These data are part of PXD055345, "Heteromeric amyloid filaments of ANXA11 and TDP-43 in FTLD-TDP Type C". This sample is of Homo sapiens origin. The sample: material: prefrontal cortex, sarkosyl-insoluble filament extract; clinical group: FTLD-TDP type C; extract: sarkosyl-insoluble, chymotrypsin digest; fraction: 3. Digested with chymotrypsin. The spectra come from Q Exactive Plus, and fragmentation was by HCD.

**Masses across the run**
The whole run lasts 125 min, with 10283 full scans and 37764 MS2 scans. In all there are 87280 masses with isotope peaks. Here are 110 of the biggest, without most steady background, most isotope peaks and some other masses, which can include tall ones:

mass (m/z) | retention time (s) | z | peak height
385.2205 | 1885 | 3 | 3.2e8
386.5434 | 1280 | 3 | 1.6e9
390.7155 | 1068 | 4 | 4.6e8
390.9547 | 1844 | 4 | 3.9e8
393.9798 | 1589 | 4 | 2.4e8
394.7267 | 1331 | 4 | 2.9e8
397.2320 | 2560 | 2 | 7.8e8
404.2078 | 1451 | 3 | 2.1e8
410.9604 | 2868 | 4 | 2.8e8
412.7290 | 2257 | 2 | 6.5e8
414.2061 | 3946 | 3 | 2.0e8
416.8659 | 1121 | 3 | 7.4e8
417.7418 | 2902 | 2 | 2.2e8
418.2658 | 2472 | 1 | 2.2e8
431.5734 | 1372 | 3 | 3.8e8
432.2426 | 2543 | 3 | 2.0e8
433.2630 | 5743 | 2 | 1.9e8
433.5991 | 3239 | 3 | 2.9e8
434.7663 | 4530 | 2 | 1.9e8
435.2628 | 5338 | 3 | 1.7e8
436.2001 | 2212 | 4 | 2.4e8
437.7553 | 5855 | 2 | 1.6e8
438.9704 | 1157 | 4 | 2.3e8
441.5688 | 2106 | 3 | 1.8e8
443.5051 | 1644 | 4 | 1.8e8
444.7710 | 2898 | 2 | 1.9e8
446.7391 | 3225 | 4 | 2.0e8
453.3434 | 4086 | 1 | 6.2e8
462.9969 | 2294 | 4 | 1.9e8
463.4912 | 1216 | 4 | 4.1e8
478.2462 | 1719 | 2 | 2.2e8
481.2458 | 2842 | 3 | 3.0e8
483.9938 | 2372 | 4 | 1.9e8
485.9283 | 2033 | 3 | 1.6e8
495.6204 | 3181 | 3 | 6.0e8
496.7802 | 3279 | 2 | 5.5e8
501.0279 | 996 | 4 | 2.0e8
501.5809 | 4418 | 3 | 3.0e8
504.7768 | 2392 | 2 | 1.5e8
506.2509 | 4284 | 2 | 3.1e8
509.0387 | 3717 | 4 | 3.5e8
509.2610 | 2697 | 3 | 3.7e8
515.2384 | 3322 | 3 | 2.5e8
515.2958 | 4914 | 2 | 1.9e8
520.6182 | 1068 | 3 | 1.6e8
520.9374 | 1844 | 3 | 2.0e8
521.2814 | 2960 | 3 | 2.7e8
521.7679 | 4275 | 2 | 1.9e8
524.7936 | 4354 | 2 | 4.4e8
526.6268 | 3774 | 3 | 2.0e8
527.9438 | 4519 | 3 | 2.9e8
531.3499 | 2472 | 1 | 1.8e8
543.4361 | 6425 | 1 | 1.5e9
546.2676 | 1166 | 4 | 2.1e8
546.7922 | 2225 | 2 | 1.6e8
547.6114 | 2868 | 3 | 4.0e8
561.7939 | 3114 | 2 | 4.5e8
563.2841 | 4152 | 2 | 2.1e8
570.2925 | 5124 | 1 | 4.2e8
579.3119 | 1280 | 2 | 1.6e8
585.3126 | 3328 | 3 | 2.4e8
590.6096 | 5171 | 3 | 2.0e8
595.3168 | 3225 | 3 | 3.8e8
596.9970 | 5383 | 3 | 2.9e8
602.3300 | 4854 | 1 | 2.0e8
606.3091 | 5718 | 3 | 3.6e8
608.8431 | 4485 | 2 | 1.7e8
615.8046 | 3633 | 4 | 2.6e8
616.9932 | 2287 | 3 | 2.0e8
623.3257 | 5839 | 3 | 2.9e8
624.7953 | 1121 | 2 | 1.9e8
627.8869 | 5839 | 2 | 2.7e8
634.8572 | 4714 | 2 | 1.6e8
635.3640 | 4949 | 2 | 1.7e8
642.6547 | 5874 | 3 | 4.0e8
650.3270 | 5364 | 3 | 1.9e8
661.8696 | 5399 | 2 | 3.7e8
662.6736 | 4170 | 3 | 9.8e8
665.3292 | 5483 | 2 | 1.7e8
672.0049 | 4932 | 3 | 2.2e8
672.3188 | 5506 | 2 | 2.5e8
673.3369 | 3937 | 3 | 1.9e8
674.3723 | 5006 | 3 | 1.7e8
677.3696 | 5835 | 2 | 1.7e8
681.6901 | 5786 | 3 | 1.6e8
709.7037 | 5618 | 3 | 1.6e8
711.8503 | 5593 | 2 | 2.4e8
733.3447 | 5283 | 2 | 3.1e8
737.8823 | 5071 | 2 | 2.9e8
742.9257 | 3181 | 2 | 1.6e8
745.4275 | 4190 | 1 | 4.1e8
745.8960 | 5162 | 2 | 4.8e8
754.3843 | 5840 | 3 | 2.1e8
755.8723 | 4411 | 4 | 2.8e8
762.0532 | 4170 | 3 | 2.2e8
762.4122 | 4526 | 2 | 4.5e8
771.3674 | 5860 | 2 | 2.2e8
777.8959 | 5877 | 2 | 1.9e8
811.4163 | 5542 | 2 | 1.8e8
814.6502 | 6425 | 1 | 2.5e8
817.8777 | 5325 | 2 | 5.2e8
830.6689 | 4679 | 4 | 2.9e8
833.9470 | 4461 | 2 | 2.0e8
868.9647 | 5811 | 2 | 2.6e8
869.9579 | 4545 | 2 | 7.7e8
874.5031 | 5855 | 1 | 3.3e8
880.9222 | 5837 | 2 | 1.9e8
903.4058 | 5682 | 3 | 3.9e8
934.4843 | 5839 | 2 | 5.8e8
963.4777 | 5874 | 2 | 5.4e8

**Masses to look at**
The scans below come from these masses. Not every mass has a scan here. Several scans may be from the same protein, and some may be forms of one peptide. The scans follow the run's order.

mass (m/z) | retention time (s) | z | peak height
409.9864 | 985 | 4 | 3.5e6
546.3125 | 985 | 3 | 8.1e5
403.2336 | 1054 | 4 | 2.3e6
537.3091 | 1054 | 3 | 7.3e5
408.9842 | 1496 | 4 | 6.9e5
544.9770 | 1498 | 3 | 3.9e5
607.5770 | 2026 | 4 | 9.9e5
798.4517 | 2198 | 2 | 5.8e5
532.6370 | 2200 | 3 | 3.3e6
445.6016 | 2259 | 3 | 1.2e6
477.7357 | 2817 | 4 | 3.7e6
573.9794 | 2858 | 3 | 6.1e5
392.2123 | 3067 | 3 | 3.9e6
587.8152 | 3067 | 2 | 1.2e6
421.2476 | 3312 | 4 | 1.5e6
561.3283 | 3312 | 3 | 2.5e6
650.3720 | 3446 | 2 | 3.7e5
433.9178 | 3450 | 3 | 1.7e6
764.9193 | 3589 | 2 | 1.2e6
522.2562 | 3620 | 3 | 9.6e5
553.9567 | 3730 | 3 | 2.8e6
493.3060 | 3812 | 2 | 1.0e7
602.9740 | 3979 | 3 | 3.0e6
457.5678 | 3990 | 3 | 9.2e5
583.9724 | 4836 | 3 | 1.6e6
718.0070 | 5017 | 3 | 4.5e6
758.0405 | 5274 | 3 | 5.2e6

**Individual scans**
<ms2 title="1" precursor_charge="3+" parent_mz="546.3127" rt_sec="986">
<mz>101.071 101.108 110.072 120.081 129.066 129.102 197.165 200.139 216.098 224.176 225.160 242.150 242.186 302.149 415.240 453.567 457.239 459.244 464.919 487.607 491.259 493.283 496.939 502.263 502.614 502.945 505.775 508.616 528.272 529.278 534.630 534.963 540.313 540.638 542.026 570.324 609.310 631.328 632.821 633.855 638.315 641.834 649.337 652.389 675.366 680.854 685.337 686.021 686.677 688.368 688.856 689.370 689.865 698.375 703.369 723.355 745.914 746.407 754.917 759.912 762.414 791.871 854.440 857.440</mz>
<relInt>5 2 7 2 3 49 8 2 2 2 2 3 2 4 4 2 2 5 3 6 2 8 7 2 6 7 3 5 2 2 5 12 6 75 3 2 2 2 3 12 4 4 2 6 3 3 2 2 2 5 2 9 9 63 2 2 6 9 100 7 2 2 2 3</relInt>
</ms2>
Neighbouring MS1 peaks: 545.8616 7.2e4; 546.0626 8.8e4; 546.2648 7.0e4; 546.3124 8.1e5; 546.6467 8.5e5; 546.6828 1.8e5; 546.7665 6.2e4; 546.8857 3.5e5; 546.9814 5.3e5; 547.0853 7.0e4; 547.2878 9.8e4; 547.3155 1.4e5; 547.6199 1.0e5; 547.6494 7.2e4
Peak identities:
754.92: y12++
540.64: precursor-NH3+++
698.38: y11++
633.86: y10++
746.41: y12-NH3++
689.37: y11-H2O++
689.87: y11-NH3++
110.07: immonium H
540.31: precursor-H2O+++
745.91: y12-H2O++
652.39: y5
688.37: b11-NH3++
101.07: immonium Q
505.78: y8++
225.16: b2-NH3
101.11: a1
224.18: b2-H2O
242.19: b2
854.44: y7
Ranked matches:
1) KLEQKRSDRHNLL	0.99

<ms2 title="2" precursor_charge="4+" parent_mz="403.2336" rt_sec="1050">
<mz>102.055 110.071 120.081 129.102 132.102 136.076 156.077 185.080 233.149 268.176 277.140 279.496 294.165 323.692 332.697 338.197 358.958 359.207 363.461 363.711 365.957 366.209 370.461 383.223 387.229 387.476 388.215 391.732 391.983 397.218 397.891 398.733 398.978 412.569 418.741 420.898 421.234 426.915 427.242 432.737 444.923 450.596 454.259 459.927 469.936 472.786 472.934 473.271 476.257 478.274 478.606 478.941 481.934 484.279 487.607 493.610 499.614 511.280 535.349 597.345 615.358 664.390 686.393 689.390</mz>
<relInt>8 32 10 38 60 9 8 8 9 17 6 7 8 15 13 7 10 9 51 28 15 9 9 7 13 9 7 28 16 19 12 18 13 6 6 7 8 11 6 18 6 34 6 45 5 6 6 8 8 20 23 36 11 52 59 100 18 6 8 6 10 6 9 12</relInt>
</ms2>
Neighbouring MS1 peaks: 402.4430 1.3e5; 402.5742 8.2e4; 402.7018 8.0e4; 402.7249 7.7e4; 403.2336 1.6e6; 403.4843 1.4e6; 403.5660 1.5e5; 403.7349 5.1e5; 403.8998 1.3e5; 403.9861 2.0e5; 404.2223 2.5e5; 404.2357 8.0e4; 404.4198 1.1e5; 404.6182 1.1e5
Peak identities:
493.61: b13+++
132.10: y1
459.93: b12+++
110.07: immonium H
397.22: b6++
432.74: b7++
398.73: precursor-H2O++++
268.18: b4++
323.69: b5-H2O++
332.70: b5++
398.98: precursor-NH3++++
689.39: b12++
233.15: y2
102.06: immonium E
476.26: b8++
294.17: b2
535.35: b4
388.22: b6-H2O++
277.14: b2-NH3
412.57: b10+++
664.39: b5
Ranked matches:
1) HRLKEEASKRAATL	0.99

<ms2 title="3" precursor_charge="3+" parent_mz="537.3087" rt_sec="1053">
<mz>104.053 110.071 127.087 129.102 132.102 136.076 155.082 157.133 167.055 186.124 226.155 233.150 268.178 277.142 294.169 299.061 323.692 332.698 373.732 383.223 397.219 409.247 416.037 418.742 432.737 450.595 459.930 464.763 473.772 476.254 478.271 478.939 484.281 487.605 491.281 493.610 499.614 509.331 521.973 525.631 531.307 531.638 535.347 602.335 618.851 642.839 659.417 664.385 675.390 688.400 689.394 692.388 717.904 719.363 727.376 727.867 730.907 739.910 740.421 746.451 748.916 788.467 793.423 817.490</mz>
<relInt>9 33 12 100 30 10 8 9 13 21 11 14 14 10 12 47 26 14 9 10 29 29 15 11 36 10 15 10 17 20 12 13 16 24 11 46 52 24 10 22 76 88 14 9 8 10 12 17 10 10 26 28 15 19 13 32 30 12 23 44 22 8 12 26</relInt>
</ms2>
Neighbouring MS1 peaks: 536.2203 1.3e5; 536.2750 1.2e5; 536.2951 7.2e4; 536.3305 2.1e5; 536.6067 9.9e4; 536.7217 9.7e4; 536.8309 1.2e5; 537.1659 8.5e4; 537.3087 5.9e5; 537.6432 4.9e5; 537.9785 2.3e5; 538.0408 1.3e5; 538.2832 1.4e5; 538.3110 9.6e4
Same neutral mass as scan 2, in a different charge state and at about the same time. Recurring here: scan 2's b5, b5++, b6++, b7++, b8++, b12++, y1 and y2.
Peak identities:
531.64: precursor-NH3+++
531.31: precursor-H2O+++
746.45: y7
432.74: b7++
110.07: immonium H
730.91: b13-H2O++
132.10: y1
409.25: y8++
397.22: b6++
689.39: b12++
323.69: b5-H2O++
817.49: y8
476.25: b8++
473.77: y9++
664.39: b5
233.15: y2
268.18: b4++
332.70: b5++
535.35: b4
659.42: y6
294.17: b2
793.42: b6
739.91: b13++
464.76: y9-H2O++
277.14: b2-NH3
373.73: y7++
602.34: y11++
Ranked matches:
1) HRLKEEASKRAATL	0.99

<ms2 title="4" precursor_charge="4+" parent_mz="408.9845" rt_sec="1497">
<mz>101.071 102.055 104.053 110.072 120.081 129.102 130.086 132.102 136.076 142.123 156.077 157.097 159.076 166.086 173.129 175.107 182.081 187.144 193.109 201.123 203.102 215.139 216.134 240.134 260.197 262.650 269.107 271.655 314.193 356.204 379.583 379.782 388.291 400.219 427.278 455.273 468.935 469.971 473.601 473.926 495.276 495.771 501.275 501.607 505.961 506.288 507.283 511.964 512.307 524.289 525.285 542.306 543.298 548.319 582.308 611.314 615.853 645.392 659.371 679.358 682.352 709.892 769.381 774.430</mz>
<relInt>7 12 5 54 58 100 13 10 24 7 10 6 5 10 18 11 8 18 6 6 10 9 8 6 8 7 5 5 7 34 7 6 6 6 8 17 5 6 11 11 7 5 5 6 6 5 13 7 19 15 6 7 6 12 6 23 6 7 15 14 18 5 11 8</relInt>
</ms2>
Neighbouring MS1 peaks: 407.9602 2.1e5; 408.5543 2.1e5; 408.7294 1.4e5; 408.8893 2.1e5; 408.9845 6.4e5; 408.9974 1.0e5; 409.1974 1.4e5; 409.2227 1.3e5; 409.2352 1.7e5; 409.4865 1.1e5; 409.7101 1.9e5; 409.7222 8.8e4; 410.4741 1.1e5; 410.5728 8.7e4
Peak identities:
187.14: a2
659.37: b6
507.28: y13+++
102.06: immonium E
473.60: y12+++
132.10: y1
215.14: b2
260.20: y2
774.43: y6
645.39: y5
314.19: y5-H2O++
101.07: immonium Q
501.61: b13+++ isotope
543.30: y9-NH3++
388.29: y3
615.85: y10++
709.89: y12++
501.28: b13+++
Ranked matches:
1) ITTSKQSLEEQKKL	0.99

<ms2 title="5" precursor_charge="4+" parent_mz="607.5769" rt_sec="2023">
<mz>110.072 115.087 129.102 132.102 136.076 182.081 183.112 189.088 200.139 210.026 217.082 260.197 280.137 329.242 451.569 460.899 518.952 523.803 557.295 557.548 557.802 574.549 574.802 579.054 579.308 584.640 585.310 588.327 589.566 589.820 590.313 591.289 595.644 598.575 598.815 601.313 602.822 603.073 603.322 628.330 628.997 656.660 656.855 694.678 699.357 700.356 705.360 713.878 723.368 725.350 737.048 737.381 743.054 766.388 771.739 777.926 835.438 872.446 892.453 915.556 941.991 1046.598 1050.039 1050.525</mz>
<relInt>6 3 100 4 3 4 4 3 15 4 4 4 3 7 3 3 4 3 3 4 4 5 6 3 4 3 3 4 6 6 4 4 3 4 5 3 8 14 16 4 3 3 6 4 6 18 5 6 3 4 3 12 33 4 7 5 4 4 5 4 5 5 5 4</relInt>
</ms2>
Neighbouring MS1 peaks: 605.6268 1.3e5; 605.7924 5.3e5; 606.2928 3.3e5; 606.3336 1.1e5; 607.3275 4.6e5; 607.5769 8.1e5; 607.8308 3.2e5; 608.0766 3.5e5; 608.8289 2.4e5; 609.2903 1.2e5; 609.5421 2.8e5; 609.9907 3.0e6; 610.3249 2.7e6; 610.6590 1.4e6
Peak identities:
743.05: y18+++
700.36: y17+++
603.32: precursor-NH3++++ isotope
200.14: b2
603.07: precursor-NH3++++
602.82: precursor-H2O++++
329.24: y5++
589.57: y19++++
110.07: immonium H
589.82: y19++++ isotope
656.86: y10++
713.88: y11++
1050.04: y17++
892.45: y14++
777.93: y12++
705.36: y11-NH3++
941.99: y15++
1046.60: y8
260.20: y2
557.80: b10++
835.44: y13++
628.33: y15+++
217.08: int(SE)
588.33: y9++
183.11: b2-NH3
518.95: y12+++
872.45: b8
915.56: y7
132.10: y1
189.09: int(SE-CO)
557.30: y13+++
460.90: b12+++
523.80: y8++
Ranked matches:
1) AKKSEVNDKNHEMEEIRKKL selected as M+1	0.99

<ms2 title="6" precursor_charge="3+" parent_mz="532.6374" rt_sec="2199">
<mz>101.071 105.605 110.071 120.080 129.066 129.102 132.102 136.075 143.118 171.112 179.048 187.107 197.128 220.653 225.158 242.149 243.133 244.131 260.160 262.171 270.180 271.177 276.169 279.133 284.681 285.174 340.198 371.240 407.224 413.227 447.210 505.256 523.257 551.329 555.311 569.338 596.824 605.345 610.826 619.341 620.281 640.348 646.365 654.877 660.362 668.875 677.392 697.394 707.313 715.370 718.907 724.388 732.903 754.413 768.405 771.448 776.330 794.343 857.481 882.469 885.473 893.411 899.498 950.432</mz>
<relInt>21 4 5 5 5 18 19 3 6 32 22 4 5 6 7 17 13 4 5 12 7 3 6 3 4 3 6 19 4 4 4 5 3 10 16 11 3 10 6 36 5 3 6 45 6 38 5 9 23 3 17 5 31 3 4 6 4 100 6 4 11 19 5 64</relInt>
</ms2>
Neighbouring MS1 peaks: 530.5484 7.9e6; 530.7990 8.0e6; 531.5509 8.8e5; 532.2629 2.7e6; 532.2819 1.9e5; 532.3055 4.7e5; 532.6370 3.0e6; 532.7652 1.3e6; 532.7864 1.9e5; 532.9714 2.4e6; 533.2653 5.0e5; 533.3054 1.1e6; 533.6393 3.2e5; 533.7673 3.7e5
Peak identities:
668.88: b11++
619.34: b10++
732.90: b12++
101.07: immonium Q
371.24: b3
132.10: y1
242.15: y2-H2O
555.31: b9++
243.13: y2-NH3
569.34: b5
551.33: b5-H2O
697.39: b6
771.45: y6
660.36: b11-NH3++
610.83: b10-NH3++
340.20: b6-H2O++
276.17: b5-H2O++
899.50: y7
724.39: b12-NH3++
260.16: y2
413.23: b7++
754.41: y6-NH3
285.17: b5++
Ranked matches:
1) RITPTQQQRQVQL	0.99

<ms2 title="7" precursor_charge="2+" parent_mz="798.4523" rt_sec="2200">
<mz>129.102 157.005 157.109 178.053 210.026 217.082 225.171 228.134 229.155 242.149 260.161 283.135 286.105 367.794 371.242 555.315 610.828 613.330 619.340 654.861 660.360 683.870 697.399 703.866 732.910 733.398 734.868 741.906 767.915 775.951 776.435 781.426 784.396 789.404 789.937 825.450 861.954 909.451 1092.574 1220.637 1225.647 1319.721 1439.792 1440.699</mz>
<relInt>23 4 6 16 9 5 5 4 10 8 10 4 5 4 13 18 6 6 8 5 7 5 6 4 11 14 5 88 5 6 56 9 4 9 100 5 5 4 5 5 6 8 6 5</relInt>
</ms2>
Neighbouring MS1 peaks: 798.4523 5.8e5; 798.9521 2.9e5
The same neutral mass as scan 6, at another charge and at about the same time. Recurring here: that scan's b3, b6, b9++, b10++, b12++ and y2.
Peak identities:
789.94: precursor-NH3++
555.32: b9++
371.24: b3
732.91: b12++
260.16: y2
242.15: y2-H2O
1319.72: b11-NH3
619.34: b10++
660.36: b11-NH3++
1225.65: y10
1439.79: y12
697.40: b6
613.33: y10++
610.83: b10-NH3++
825.45: b7
1220.64: b10-NH3
1092.57: b9-NH3
654.86: y11-H2O++
228.13: int(QV)
Ranked matches:
1) RITPTQQQRQVQL	0.99

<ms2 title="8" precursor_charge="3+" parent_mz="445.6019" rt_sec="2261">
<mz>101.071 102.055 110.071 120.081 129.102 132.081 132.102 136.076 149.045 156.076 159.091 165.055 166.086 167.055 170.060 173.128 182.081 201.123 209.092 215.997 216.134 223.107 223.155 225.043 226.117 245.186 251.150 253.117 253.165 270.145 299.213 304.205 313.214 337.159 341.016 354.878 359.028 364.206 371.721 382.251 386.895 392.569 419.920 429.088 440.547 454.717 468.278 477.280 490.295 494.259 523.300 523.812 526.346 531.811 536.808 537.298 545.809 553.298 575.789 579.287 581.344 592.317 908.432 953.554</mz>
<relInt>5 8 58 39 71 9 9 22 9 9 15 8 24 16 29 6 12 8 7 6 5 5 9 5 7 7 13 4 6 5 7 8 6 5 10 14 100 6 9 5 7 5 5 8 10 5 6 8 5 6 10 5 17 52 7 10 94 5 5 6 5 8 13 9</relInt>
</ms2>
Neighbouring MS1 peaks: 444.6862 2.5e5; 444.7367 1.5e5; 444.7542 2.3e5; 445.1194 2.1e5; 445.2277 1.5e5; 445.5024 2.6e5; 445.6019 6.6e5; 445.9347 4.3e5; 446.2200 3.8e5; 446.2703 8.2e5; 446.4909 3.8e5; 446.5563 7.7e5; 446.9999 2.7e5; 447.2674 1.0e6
Peak identities:
545.81: b10++
110.07: immonium H
526.35: b5
537.30: b10-NH3++
953.55: b9
132.10: y1
477.28: b9++
102.06: immonium E
304.21: b6-H2O++
536.81: b10-H2O++
245.19: y2
313.21: b6++
253.17: b2-NH3
468.28: b9-H2O++
581.34: y5
337.16: int(AQH)
101.07: immonium Q
Ranked matches:
1) IRAGKVEAQHIL	0.99

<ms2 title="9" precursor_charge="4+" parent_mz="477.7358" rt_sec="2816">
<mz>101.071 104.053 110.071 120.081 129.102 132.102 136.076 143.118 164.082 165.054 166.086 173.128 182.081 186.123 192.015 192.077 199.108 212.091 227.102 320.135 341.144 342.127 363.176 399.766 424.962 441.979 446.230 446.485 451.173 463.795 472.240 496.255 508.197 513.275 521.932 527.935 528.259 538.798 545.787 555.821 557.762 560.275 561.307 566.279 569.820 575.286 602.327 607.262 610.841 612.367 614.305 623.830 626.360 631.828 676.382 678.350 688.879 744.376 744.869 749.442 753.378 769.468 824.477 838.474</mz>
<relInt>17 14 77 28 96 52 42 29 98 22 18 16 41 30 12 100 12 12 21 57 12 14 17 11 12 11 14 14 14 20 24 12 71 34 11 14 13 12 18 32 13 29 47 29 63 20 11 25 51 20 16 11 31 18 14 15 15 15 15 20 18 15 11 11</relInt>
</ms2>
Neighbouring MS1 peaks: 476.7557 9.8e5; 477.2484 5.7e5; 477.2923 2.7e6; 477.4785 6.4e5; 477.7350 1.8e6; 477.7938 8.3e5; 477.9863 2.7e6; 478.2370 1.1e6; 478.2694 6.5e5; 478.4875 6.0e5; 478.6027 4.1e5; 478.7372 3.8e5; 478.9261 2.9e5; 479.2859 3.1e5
Peak identities: nothing assigned
Ranked matches: not identified

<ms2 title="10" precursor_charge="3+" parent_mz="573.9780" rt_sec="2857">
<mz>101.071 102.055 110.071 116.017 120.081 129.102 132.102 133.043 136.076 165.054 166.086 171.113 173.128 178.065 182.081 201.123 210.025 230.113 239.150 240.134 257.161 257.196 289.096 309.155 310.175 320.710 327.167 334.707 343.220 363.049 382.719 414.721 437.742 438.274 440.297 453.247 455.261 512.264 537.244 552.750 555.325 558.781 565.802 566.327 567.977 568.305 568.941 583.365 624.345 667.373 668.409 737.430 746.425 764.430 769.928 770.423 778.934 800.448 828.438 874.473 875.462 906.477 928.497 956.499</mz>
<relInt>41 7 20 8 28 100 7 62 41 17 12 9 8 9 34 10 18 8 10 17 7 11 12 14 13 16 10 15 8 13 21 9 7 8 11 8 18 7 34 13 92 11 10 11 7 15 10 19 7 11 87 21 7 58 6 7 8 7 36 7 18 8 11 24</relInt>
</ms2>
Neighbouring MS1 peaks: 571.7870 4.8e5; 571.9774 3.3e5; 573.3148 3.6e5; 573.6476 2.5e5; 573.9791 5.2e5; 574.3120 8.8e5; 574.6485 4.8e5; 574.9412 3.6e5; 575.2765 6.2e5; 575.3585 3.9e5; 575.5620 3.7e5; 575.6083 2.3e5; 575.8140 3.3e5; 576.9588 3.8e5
Peak identities:
555.33: b5
668.41: b6
133.04: immonium C(cam)
764.43: y6
101.07: immonium Q
136.08: immonium Y
828.44: b7
182.08: y1
956.50: b8
382.72: y6++
875.46: y7-NH3
455.26: int(PTQK)
568.31: precursor-NH3+++
334.71: b6++
309.16: int(QPT-H2O)
310.18: y2
289.10: int(C(cam)Q)
440.30: b4
257.20: int(KK)
566.33: y4
667.37: y5
928.50: a8
327.17: int(QPT)
414.72: b7++
438.27: y3
230.11: int(TQ)
746.43: y6-H2O
800.45: a7
257.16: int(QK)
567.98: precursor-H2O+++
437.74: y7-H2O++
874.47: y7-H2O
769.93: b13++
Ranked matches:
1) GRLIDLC(cam)QPTQKKY	0.99

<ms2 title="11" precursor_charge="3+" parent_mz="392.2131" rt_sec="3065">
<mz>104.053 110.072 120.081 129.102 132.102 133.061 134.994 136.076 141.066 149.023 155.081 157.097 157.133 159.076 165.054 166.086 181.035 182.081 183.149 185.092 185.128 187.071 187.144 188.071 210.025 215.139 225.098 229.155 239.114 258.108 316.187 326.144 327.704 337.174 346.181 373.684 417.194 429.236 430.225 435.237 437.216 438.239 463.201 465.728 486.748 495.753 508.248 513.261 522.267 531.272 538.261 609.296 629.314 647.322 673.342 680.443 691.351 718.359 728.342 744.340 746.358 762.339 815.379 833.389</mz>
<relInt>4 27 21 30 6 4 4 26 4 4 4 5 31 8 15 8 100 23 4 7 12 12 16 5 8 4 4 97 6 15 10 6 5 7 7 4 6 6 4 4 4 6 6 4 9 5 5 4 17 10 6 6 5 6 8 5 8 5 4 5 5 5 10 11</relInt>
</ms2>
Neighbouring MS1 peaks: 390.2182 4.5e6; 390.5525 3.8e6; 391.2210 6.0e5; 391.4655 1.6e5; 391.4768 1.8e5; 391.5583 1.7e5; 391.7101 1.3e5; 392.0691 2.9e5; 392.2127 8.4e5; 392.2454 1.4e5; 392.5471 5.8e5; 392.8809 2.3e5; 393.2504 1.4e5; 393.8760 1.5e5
Peak identities:
229.16: y2
157.13: a2
110.07: immonium H
522.27: b10++
258.11: int(ADA)
185.13: b2
316.19: y3
531.27: y10++
486.75: y9-H2O++
691.35: y6
673.34: y6-H2O
346.18: y6++
337.17: y6-H2O++
326.14: int(THS)
463.20: int(HTHS)
438.24: y8++
132.10: y1
429.24: y8-H2O++
495.75: y9++
435.24: y4-H2O
430.23: b8++
437.22: int(DALH)
513.26: b10-H2O++
Ranked matches:
1) LADALHTHSPL	0.99

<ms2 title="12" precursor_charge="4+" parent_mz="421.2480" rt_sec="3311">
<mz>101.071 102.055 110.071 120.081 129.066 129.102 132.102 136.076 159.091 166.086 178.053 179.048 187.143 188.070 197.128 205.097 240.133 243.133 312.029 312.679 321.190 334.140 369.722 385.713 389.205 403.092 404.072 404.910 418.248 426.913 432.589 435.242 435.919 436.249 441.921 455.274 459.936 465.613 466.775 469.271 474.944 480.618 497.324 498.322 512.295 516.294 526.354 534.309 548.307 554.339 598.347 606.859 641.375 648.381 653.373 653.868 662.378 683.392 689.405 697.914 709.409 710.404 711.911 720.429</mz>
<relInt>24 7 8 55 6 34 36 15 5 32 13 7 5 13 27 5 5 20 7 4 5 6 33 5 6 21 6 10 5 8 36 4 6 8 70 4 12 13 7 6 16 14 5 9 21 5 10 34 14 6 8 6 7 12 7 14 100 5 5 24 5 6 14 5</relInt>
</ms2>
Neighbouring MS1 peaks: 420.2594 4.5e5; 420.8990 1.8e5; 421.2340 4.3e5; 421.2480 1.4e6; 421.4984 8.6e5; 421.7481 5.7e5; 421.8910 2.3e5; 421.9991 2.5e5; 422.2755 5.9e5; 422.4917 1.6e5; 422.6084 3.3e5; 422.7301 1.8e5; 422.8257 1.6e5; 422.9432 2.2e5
Peak identities:
662.38: b11++
441.92: b11+++
132.10: y1
101.07: a1
512.30: y9-H2O++
243.13: y2-NH3
474.94: b12+++
653.87: b11-NH3++
711.91: b12++
598.35: b10++
102.06: immonium E
641.38: b5
653.37: b11-H2O++
321.19: b5++
385.71: b6++
455.27: int(VRAQ)
312.68: b5-NH3++
435.24: b7++
Ranked matches:
1) QRLKDEVVRAQVQL	0.99

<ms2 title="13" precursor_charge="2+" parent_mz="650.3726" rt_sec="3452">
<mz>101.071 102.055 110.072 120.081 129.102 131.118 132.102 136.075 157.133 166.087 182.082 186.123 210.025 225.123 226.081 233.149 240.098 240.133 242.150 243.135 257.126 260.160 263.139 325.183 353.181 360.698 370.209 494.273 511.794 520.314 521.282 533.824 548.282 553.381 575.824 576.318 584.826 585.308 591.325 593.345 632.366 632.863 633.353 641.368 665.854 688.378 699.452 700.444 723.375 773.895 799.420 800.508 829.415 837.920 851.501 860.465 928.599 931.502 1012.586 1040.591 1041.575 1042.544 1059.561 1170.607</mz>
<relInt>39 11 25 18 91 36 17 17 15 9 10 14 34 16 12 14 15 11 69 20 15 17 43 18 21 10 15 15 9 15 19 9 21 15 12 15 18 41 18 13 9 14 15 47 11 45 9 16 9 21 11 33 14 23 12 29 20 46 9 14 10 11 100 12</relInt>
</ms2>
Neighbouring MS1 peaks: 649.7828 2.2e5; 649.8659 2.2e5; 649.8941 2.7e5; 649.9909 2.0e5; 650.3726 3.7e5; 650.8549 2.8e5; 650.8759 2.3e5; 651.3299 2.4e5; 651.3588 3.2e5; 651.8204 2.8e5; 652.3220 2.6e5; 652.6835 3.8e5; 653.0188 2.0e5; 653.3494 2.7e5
Peak identities:
641.37: precursor-H2O++
101.07: immonium Q
800.51: y7
928.60: y8
243.14: y2-NH3
584.83: b10++
260.16: y2
132.10: y1
520.31: y9-NH3++
576.32: b10-NH3++
1040.59: b9
575.82: b10-H2O++
226.08: b2-H2O
102.06: a1
1012.59: a9
699.45: y6
511.79: b9-H2O++
Ranked matches:
1) ENQKTRLGIQL	0.99
Apparently also in the isolation window: IQQAC(cam)TRPITL (2+, m/z 650.86): y2 233.15, b2 242.15, b3 370.21, y7 860.47, y8 931.50, y9 1059.56

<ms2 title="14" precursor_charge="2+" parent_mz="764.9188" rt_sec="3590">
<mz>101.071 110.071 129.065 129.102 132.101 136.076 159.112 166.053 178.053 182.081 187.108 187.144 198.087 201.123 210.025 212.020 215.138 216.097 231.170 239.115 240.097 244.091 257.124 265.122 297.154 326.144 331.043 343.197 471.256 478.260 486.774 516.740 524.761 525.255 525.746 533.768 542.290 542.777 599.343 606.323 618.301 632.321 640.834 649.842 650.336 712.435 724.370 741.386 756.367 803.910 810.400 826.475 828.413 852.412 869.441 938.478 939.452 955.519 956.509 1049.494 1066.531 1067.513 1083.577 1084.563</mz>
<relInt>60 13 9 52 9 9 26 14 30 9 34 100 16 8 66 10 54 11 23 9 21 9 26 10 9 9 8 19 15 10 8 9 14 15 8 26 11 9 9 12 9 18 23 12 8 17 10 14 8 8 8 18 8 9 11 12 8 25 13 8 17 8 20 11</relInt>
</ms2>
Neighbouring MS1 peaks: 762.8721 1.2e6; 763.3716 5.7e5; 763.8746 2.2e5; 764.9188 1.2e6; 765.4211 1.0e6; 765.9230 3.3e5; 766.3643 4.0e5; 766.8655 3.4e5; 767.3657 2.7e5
Peak identities:
187.14: a2
101.07: immonium Q
215.14: b2
955.52: b8
640.83: b11-H2O++
231.17: y2
1083.58: b9
343.20: b3
826.48: b7
712.44: b6
471.26: b4
606.32: b10++
649.84: b11++
542.29: b9++
478.26: b8++
132.10: y1
599.34: b5
Ranked matches:
1) TLQQKLNEQQSVL	0.99

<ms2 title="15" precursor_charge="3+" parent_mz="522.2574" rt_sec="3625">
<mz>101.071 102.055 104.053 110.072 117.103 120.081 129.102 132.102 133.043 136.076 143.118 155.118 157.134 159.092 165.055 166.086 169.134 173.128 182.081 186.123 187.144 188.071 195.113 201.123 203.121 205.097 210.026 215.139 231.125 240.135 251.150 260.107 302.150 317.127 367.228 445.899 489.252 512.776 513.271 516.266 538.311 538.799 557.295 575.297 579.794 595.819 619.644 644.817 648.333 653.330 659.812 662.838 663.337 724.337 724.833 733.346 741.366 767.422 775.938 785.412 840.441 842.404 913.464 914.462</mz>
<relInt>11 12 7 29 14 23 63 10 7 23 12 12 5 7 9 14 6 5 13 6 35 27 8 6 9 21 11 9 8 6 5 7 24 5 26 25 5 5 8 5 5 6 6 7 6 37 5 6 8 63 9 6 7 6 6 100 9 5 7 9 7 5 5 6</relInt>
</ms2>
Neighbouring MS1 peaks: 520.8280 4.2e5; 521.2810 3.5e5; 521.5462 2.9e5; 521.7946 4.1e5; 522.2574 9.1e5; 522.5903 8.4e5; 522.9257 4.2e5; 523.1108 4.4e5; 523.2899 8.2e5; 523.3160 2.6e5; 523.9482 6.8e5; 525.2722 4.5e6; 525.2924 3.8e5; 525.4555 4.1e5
Peak identities:
733.35: y12++
653.33: y11++
595.82: y10++
367.23: y6++
120.08: immonium F
166.09: y1
102.06: immonium E
133.04: immonium C(cam)
260.11: b2
538.80: y9++
724.83: y12-NH3++
724.34: y12-H2O++
644.82: y11-NH3++
Ranked matches:
1) VC(cam)DNVEDARRIAF	0.99

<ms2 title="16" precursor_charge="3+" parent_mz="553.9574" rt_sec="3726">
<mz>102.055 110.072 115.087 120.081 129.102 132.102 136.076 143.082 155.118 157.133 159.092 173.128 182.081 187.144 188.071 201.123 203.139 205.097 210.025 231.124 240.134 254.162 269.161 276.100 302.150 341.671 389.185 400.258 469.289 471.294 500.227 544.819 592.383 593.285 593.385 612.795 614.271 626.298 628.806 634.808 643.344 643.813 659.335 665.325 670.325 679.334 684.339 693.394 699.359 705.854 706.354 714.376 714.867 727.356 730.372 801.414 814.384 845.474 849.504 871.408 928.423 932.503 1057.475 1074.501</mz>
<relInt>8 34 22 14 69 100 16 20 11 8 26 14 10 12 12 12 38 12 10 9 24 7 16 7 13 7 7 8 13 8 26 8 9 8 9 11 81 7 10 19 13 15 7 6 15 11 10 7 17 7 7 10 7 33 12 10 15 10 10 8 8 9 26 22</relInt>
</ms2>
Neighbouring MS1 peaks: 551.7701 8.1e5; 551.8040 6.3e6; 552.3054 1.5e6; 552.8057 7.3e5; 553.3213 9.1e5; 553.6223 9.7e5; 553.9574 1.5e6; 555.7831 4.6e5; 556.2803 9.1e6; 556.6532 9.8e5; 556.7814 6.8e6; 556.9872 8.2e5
Peak identities:
132.10: y1
614.27: b5
203.14: y2
727.36: b6
500.23: b4
1057.48: b10
634.81: b12-H2O++
699.36: a6
814.38: b7
643.81: b12++
845.47: y9
684.34: b13-H2O++
932.50: y10
593.29: b11++
871.41: b8
928.42: b9
400.26: int(KTVA)
102.06: immonium E
254.16: b2
Ranked matches:
1) RPMDNLSGGEKTVAAL selected as M+1	0.99

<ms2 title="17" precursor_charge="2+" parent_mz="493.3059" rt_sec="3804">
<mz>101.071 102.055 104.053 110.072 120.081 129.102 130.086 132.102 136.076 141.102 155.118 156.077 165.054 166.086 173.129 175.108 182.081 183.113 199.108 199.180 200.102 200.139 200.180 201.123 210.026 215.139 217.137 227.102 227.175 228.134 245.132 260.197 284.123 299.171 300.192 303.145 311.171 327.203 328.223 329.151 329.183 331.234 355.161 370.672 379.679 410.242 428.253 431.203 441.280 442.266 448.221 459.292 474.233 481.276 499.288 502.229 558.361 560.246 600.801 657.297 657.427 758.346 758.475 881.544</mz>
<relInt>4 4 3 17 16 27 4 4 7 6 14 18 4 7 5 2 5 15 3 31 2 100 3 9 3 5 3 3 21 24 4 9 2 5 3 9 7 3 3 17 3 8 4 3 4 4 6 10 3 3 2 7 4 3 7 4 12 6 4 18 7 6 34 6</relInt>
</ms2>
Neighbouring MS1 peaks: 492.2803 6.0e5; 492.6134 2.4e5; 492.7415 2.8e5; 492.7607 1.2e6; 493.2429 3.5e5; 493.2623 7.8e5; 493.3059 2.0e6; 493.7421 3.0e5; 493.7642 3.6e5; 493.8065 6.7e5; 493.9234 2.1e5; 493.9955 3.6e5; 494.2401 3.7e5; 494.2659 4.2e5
Peak identities:
200.14: a2
758.48: y7
228.13: b2
558.36: y5
260.20: y2
331.23: y3
311.17: b3-H2O
657.43: y6
459.29: y4
428.25: b4
299.17: int(VQA)
101.07: immonium Q
410.24: b4-H2O
132.10: y1
442.27: y4-NH3
327.20: int(VVQ)
441.28: y4-H2O
300.19: int(TVV)
329.18: b3
Ranked matches:
1) NITVVQAKL	0.99

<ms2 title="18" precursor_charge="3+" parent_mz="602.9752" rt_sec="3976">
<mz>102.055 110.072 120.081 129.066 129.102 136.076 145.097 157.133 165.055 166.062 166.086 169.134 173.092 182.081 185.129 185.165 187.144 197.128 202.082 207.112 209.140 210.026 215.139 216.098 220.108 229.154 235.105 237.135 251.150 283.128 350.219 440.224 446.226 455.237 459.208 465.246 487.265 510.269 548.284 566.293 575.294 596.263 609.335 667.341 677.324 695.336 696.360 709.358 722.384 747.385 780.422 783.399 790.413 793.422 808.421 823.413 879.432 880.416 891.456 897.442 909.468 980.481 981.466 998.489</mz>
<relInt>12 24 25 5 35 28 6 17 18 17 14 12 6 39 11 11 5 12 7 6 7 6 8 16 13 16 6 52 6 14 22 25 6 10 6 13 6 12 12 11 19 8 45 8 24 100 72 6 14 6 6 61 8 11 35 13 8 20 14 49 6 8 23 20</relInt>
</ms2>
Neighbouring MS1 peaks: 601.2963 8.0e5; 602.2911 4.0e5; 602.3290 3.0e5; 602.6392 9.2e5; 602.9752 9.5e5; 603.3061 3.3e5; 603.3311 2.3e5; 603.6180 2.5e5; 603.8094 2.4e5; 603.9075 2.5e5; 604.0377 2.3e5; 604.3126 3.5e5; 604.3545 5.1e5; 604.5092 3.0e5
Peak identities:
695.34: b6
696.36: y6
783.40: y7
237.14: b2
897.44: y8
609.34: y5
182.08: y1
808.42: b7
136.08: immonium Y
440.22: y8-H2O++
110.07: immonium H
677.32: b6-H2O
981.47: y9-NH3
350.22: b3
880.42: y8-NH3
998.49: y9
216.10: int(TN)
283.13: y2
891.46: b8-H2O
465.25: b4
197.13: int(IT-H2O)
102.06: immonium E
548.28: b5-H2O
566.29: b5
455.24: b8++
215.14: int(IT)
790.41: b7-H2O
980.48: y9-H2O
879.43: y8-H2O
667.34: a6
209.14: a2
202.08: int(NS)
459.21: int(LDTE)
251.15: int(HL)
909.47: b8
780.42: a7
187.14: int(IT-CO)
Ranked matches:
1) VHLDTEITNSSGRITY selected as M+1	0.99

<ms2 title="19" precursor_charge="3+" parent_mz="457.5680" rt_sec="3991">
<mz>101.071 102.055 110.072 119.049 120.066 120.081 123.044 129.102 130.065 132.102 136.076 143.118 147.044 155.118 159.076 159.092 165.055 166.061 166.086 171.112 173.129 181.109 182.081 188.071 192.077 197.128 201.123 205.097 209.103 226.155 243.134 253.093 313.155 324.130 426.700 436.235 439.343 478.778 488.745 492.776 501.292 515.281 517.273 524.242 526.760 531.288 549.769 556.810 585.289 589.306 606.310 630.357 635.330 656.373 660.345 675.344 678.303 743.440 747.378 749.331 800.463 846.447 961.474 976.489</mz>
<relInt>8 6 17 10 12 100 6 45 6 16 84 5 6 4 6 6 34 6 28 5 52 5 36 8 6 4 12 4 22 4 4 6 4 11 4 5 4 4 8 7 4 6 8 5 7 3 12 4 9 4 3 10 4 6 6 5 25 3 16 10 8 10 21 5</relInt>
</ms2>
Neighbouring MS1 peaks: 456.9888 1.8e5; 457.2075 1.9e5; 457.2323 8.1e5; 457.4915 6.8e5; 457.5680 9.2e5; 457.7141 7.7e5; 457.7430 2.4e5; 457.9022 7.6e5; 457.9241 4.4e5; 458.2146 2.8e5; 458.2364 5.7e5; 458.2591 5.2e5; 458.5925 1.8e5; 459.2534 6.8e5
Peak identities:
173.13: a2
961.47: y8
110.07: immonium H
132.10: y1
747.38: y6
549.77: y9++
201.12: b2
324.13: int(AHD)
846.45: y7
585.29: y10++
526.76: b10++
159.09: immonium W
660.35: y5
524.24: b5
589.31: y4
Ranked matches:
1) TVAHDVSARDWL selected as M+1	0.99

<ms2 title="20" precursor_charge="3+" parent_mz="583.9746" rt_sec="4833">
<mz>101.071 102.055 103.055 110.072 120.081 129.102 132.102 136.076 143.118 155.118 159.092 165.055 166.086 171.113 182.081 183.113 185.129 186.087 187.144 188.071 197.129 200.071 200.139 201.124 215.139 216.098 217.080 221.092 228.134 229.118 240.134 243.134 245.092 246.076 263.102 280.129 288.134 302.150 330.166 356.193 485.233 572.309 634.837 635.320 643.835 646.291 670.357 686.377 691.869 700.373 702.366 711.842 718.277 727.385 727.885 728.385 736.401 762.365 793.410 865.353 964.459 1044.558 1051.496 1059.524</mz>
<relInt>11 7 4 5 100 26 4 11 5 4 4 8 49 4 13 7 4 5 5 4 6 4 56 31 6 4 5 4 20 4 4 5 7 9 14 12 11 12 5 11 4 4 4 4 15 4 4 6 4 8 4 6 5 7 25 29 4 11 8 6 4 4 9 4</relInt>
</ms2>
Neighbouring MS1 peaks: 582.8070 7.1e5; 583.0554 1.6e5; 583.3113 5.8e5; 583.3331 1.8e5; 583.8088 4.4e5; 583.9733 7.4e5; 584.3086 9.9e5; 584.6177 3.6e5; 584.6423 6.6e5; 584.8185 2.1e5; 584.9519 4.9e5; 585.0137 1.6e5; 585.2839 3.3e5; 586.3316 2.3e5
Peak identities:
120.08: immonium F
200.14: a2
166.09: y1
228.13: b2
643.84: b11++
263.10: y2-NH3
280.13: y2
101.07: immonium Q
356.19: b3
102.06: immonium E
727.39: b13-NH3++
215.14: int(LE-CO)
186.09: int(AN)
217.08: int(ES)
243.13: int(LE)
185.13: int(LA)
485.23: b4
635.32: b11-NH3++
Ranked matches:
1) NLQEKSKLESELANF	0.99
Apparently also in the isolation window: DITNEKSFDNIRNW (3+, m/z 584.62): b2 229.12, b3 330.17, y5 702.37, y7 964.46, y8 1051.50

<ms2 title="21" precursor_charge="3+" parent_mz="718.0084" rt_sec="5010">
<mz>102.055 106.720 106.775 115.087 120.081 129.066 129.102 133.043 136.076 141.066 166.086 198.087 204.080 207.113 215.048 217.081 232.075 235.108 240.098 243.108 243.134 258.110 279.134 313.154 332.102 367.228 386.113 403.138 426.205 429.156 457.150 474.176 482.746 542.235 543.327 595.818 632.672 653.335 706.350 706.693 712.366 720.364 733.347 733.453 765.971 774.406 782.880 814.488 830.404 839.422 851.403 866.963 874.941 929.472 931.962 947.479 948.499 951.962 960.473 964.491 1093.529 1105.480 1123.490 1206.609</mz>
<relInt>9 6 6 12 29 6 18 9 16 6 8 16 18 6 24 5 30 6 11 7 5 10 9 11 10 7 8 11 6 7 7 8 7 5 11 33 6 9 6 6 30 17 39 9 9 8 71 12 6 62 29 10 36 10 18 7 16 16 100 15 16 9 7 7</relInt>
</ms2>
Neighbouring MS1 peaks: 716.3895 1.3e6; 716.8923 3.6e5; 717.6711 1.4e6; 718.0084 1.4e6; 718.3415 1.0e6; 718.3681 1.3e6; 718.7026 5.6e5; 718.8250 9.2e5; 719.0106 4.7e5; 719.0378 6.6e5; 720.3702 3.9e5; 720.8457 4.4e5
Peak identities:
960.47: y17++
782.88: y13++
839.42: y14++
733.35: y12++
874.94: y15++
595.82: y10++
232.08: b2
120.08: immonium F
931.96: y16++
204.08: a2
951.96: y17-NH3++
403.14: b4
332.10: int(C(cam)GN)
133.04: immonium C(cam)
733.45: y6
653.34: y11++
102.06: immonium E
166.09: y1
474.18: b5
386.11: b4-NH3
243.11: int(GNA)
457.15: b5-NH3
367.23: y6++
Ranked matches:
1) AC(cam)GNALVC(cam)DNVEDARRIAF selected as M+1	0.99

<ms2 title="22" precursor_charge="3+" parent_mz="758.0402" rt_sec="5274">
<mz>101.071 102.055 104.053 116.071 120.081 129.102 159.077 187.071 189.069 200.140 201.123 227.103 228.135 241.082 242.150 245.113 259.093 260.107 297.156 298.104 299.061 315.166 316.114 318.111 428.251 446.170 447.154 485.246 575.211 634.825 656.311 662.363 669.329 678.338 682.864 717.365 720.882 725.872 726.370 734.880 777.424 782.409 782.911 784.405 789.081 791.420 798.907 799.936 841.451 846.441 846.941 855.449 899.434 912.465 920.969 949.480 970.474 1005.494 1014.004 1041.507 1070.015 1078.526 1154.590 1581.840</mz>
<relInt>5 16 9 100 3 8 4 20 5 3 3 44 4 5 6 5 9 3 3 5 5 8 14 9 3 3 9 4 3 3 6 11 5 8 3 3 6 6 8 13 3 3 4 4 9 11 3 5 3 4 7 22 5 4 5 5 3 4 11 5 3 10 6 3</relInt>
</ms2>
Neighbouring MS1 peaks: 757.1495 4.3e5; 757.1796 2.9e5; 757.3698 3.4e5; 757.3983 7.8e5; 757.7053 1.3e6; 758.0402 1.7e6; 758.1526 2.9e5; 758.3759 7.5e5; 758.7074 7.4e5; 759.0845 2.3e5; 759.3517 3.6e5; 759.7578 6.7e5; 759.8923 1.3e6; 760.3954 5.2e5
Peak identities:
116.07: y1
227.10: y2-H2O
855.45: b16++
187.07: int(DA)
102.06: a1
316.11: int(GEE)
734.88: b14++
1014.00: b19++
791.42: b15++
1078.53: b20++
318.11: int(MGE)
104.05: immonium M
259.09: int(EE)
447.15: int(MGEE)
315.17: int(KDA)
678.34: b13++
726.37: b14-NH3++
846.94: b16-NH3++
242.15: int(LQ)
725.87: b14-H2O++
1154.59: b11
656.31: b6
101.07: immonium Q
1041.51: b10
899.43: b8
245.11: y2
669.33: b13-H2O++
241.08: int(EE-H2O)
920.97: b17++
189.07: int(MG)
949.48: b18++
298.10: int(GEE-H2O)
846.44: b16-H2O++
159.08: int(DA-CO)
782.91: b15-NH3++
228.14: int(IN)
784.41: b7
1005.49: b19-NH3++
485.25: b4
912.47: b17-NH3++
428.25: int(INSL)
446.17: int(QMGE)
1581.84: b15
970.47: b9
782.41: b15-H2O++
201.12: int(SL)
1070.02: b20-NH3++
634.83: b12++
260.11: int(QM)
200.14: int(IN-CO)
Ranked matches:
1) EAQRGNKDAAINSLLQMGEEP selected as M+1	0.99

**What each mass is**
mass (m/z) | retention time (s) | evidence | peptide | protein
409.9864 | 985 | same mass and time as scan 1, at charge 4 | KLEQKRSDRHNLL | SMC1A
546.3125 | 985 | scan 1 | KLEQKRSDRHNLL | SMC1A
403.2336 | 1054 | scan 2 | HRLKEEASKRAATL | SMC1A
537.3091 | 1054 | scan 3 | HRLKEEASKRAATL | SMC1A
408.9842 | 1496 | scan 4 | ITTSKQSLEEQKKL | SMC1A
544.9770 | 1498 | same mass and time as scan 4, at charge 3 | ITTSKQSLEEQKKL | SMC1A
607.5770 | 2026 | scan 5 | AKKSEVNDKNHEMEEIRKKL selected as M+1 | SMC1A
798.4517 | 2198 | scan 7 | RITPTQQQRQVQL | TOLLIP
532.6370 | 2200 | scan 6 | RITPTQQQRQVQL | TOLLIP
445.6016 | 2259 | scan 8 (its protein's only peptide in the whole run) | IRAGKVEAQHIL | PYCR3 (rests on one peptide)
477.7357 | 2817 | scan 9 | unassigned | -
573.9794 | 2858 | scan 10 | GRLIDLC(cam)QPTQKKY | SMC1A
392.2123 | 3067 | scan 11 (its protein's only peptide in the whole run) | LADALHTHSPL | PITPNM3 (rests on one peptide)
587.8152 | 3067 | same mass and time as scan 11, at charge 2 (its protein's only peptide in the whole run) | LADALHTHSPL | PITPNM3 (rests on one peptide)
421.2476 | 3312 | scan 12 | QRLKDEVVRAQVQL | SMC1A
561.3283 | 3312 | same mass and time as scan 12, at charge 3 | QRLKDEVVRAQVQL | SMC1A
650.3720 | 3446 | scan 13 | ENQKTRLGIQL | SMC1A
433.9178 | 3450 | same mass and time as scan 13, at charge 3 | ENQKTRLGIQL | SMC1A
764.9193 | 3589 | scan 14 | TLQQKLNEQQSVL | SMC1A
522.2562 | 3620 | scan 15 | VC(cam)DNVEDARRIAF | SMC1A
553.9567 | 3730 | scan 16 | RPMDNLSGGEKTVAAL selected as M+1 | SMC1A
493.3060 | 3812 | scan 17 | NITVVQAKL | TOLLIP
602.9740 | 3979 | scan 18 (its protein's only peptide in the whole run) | VHLDTEITNSSGRITY selected as M+1 | PITPNM3 (rests on one peptide)
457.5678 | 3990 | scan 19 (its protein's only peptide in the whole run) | TVAHDVSARDWL selected as M+1 | FAHD2B (rests on one peptide)
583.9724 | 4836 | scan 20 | NLQEKSKLESELANF | SMC1A
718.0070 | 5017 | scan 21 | AC(cam)GNALVC(cam)DNVEDARRIAF selected as M+1 | SMC1A
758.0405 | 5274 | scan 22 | EAQRGNKDAAINSLLQMGEEP selected as M+1 | TOLLIP

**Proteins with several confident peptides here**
- Scans 1, 2, 3, 4, 5, 10, 12, 13, 14, 15, 16, 20 and 21: 12 peptides of Structural maintenance of chromosomes protein 1A (SMC1A, Q14683). These scans cover residues 210-223, 376-389, 442-455, 517-530, 612-630, 730-744, 811-821, 879-898, 918-930, 1005-1017 and 1123-1138 of its 1233 residues.
- Scans 6, 7, 17 and 22: 3 peptides of Toll-interacting protein (TOLLIP, Q9H0E2). These scans cover residues 23-35, 56-64 and 254-274 of its 274 residues.
- Scans 11 and 18: 2 peptides of Membrane-associated phosphatidylinositol transfer protein 3 (PITPNM3, Q9BZ71). These scans cover residues 476-486 and 684-699 of its 974 residues.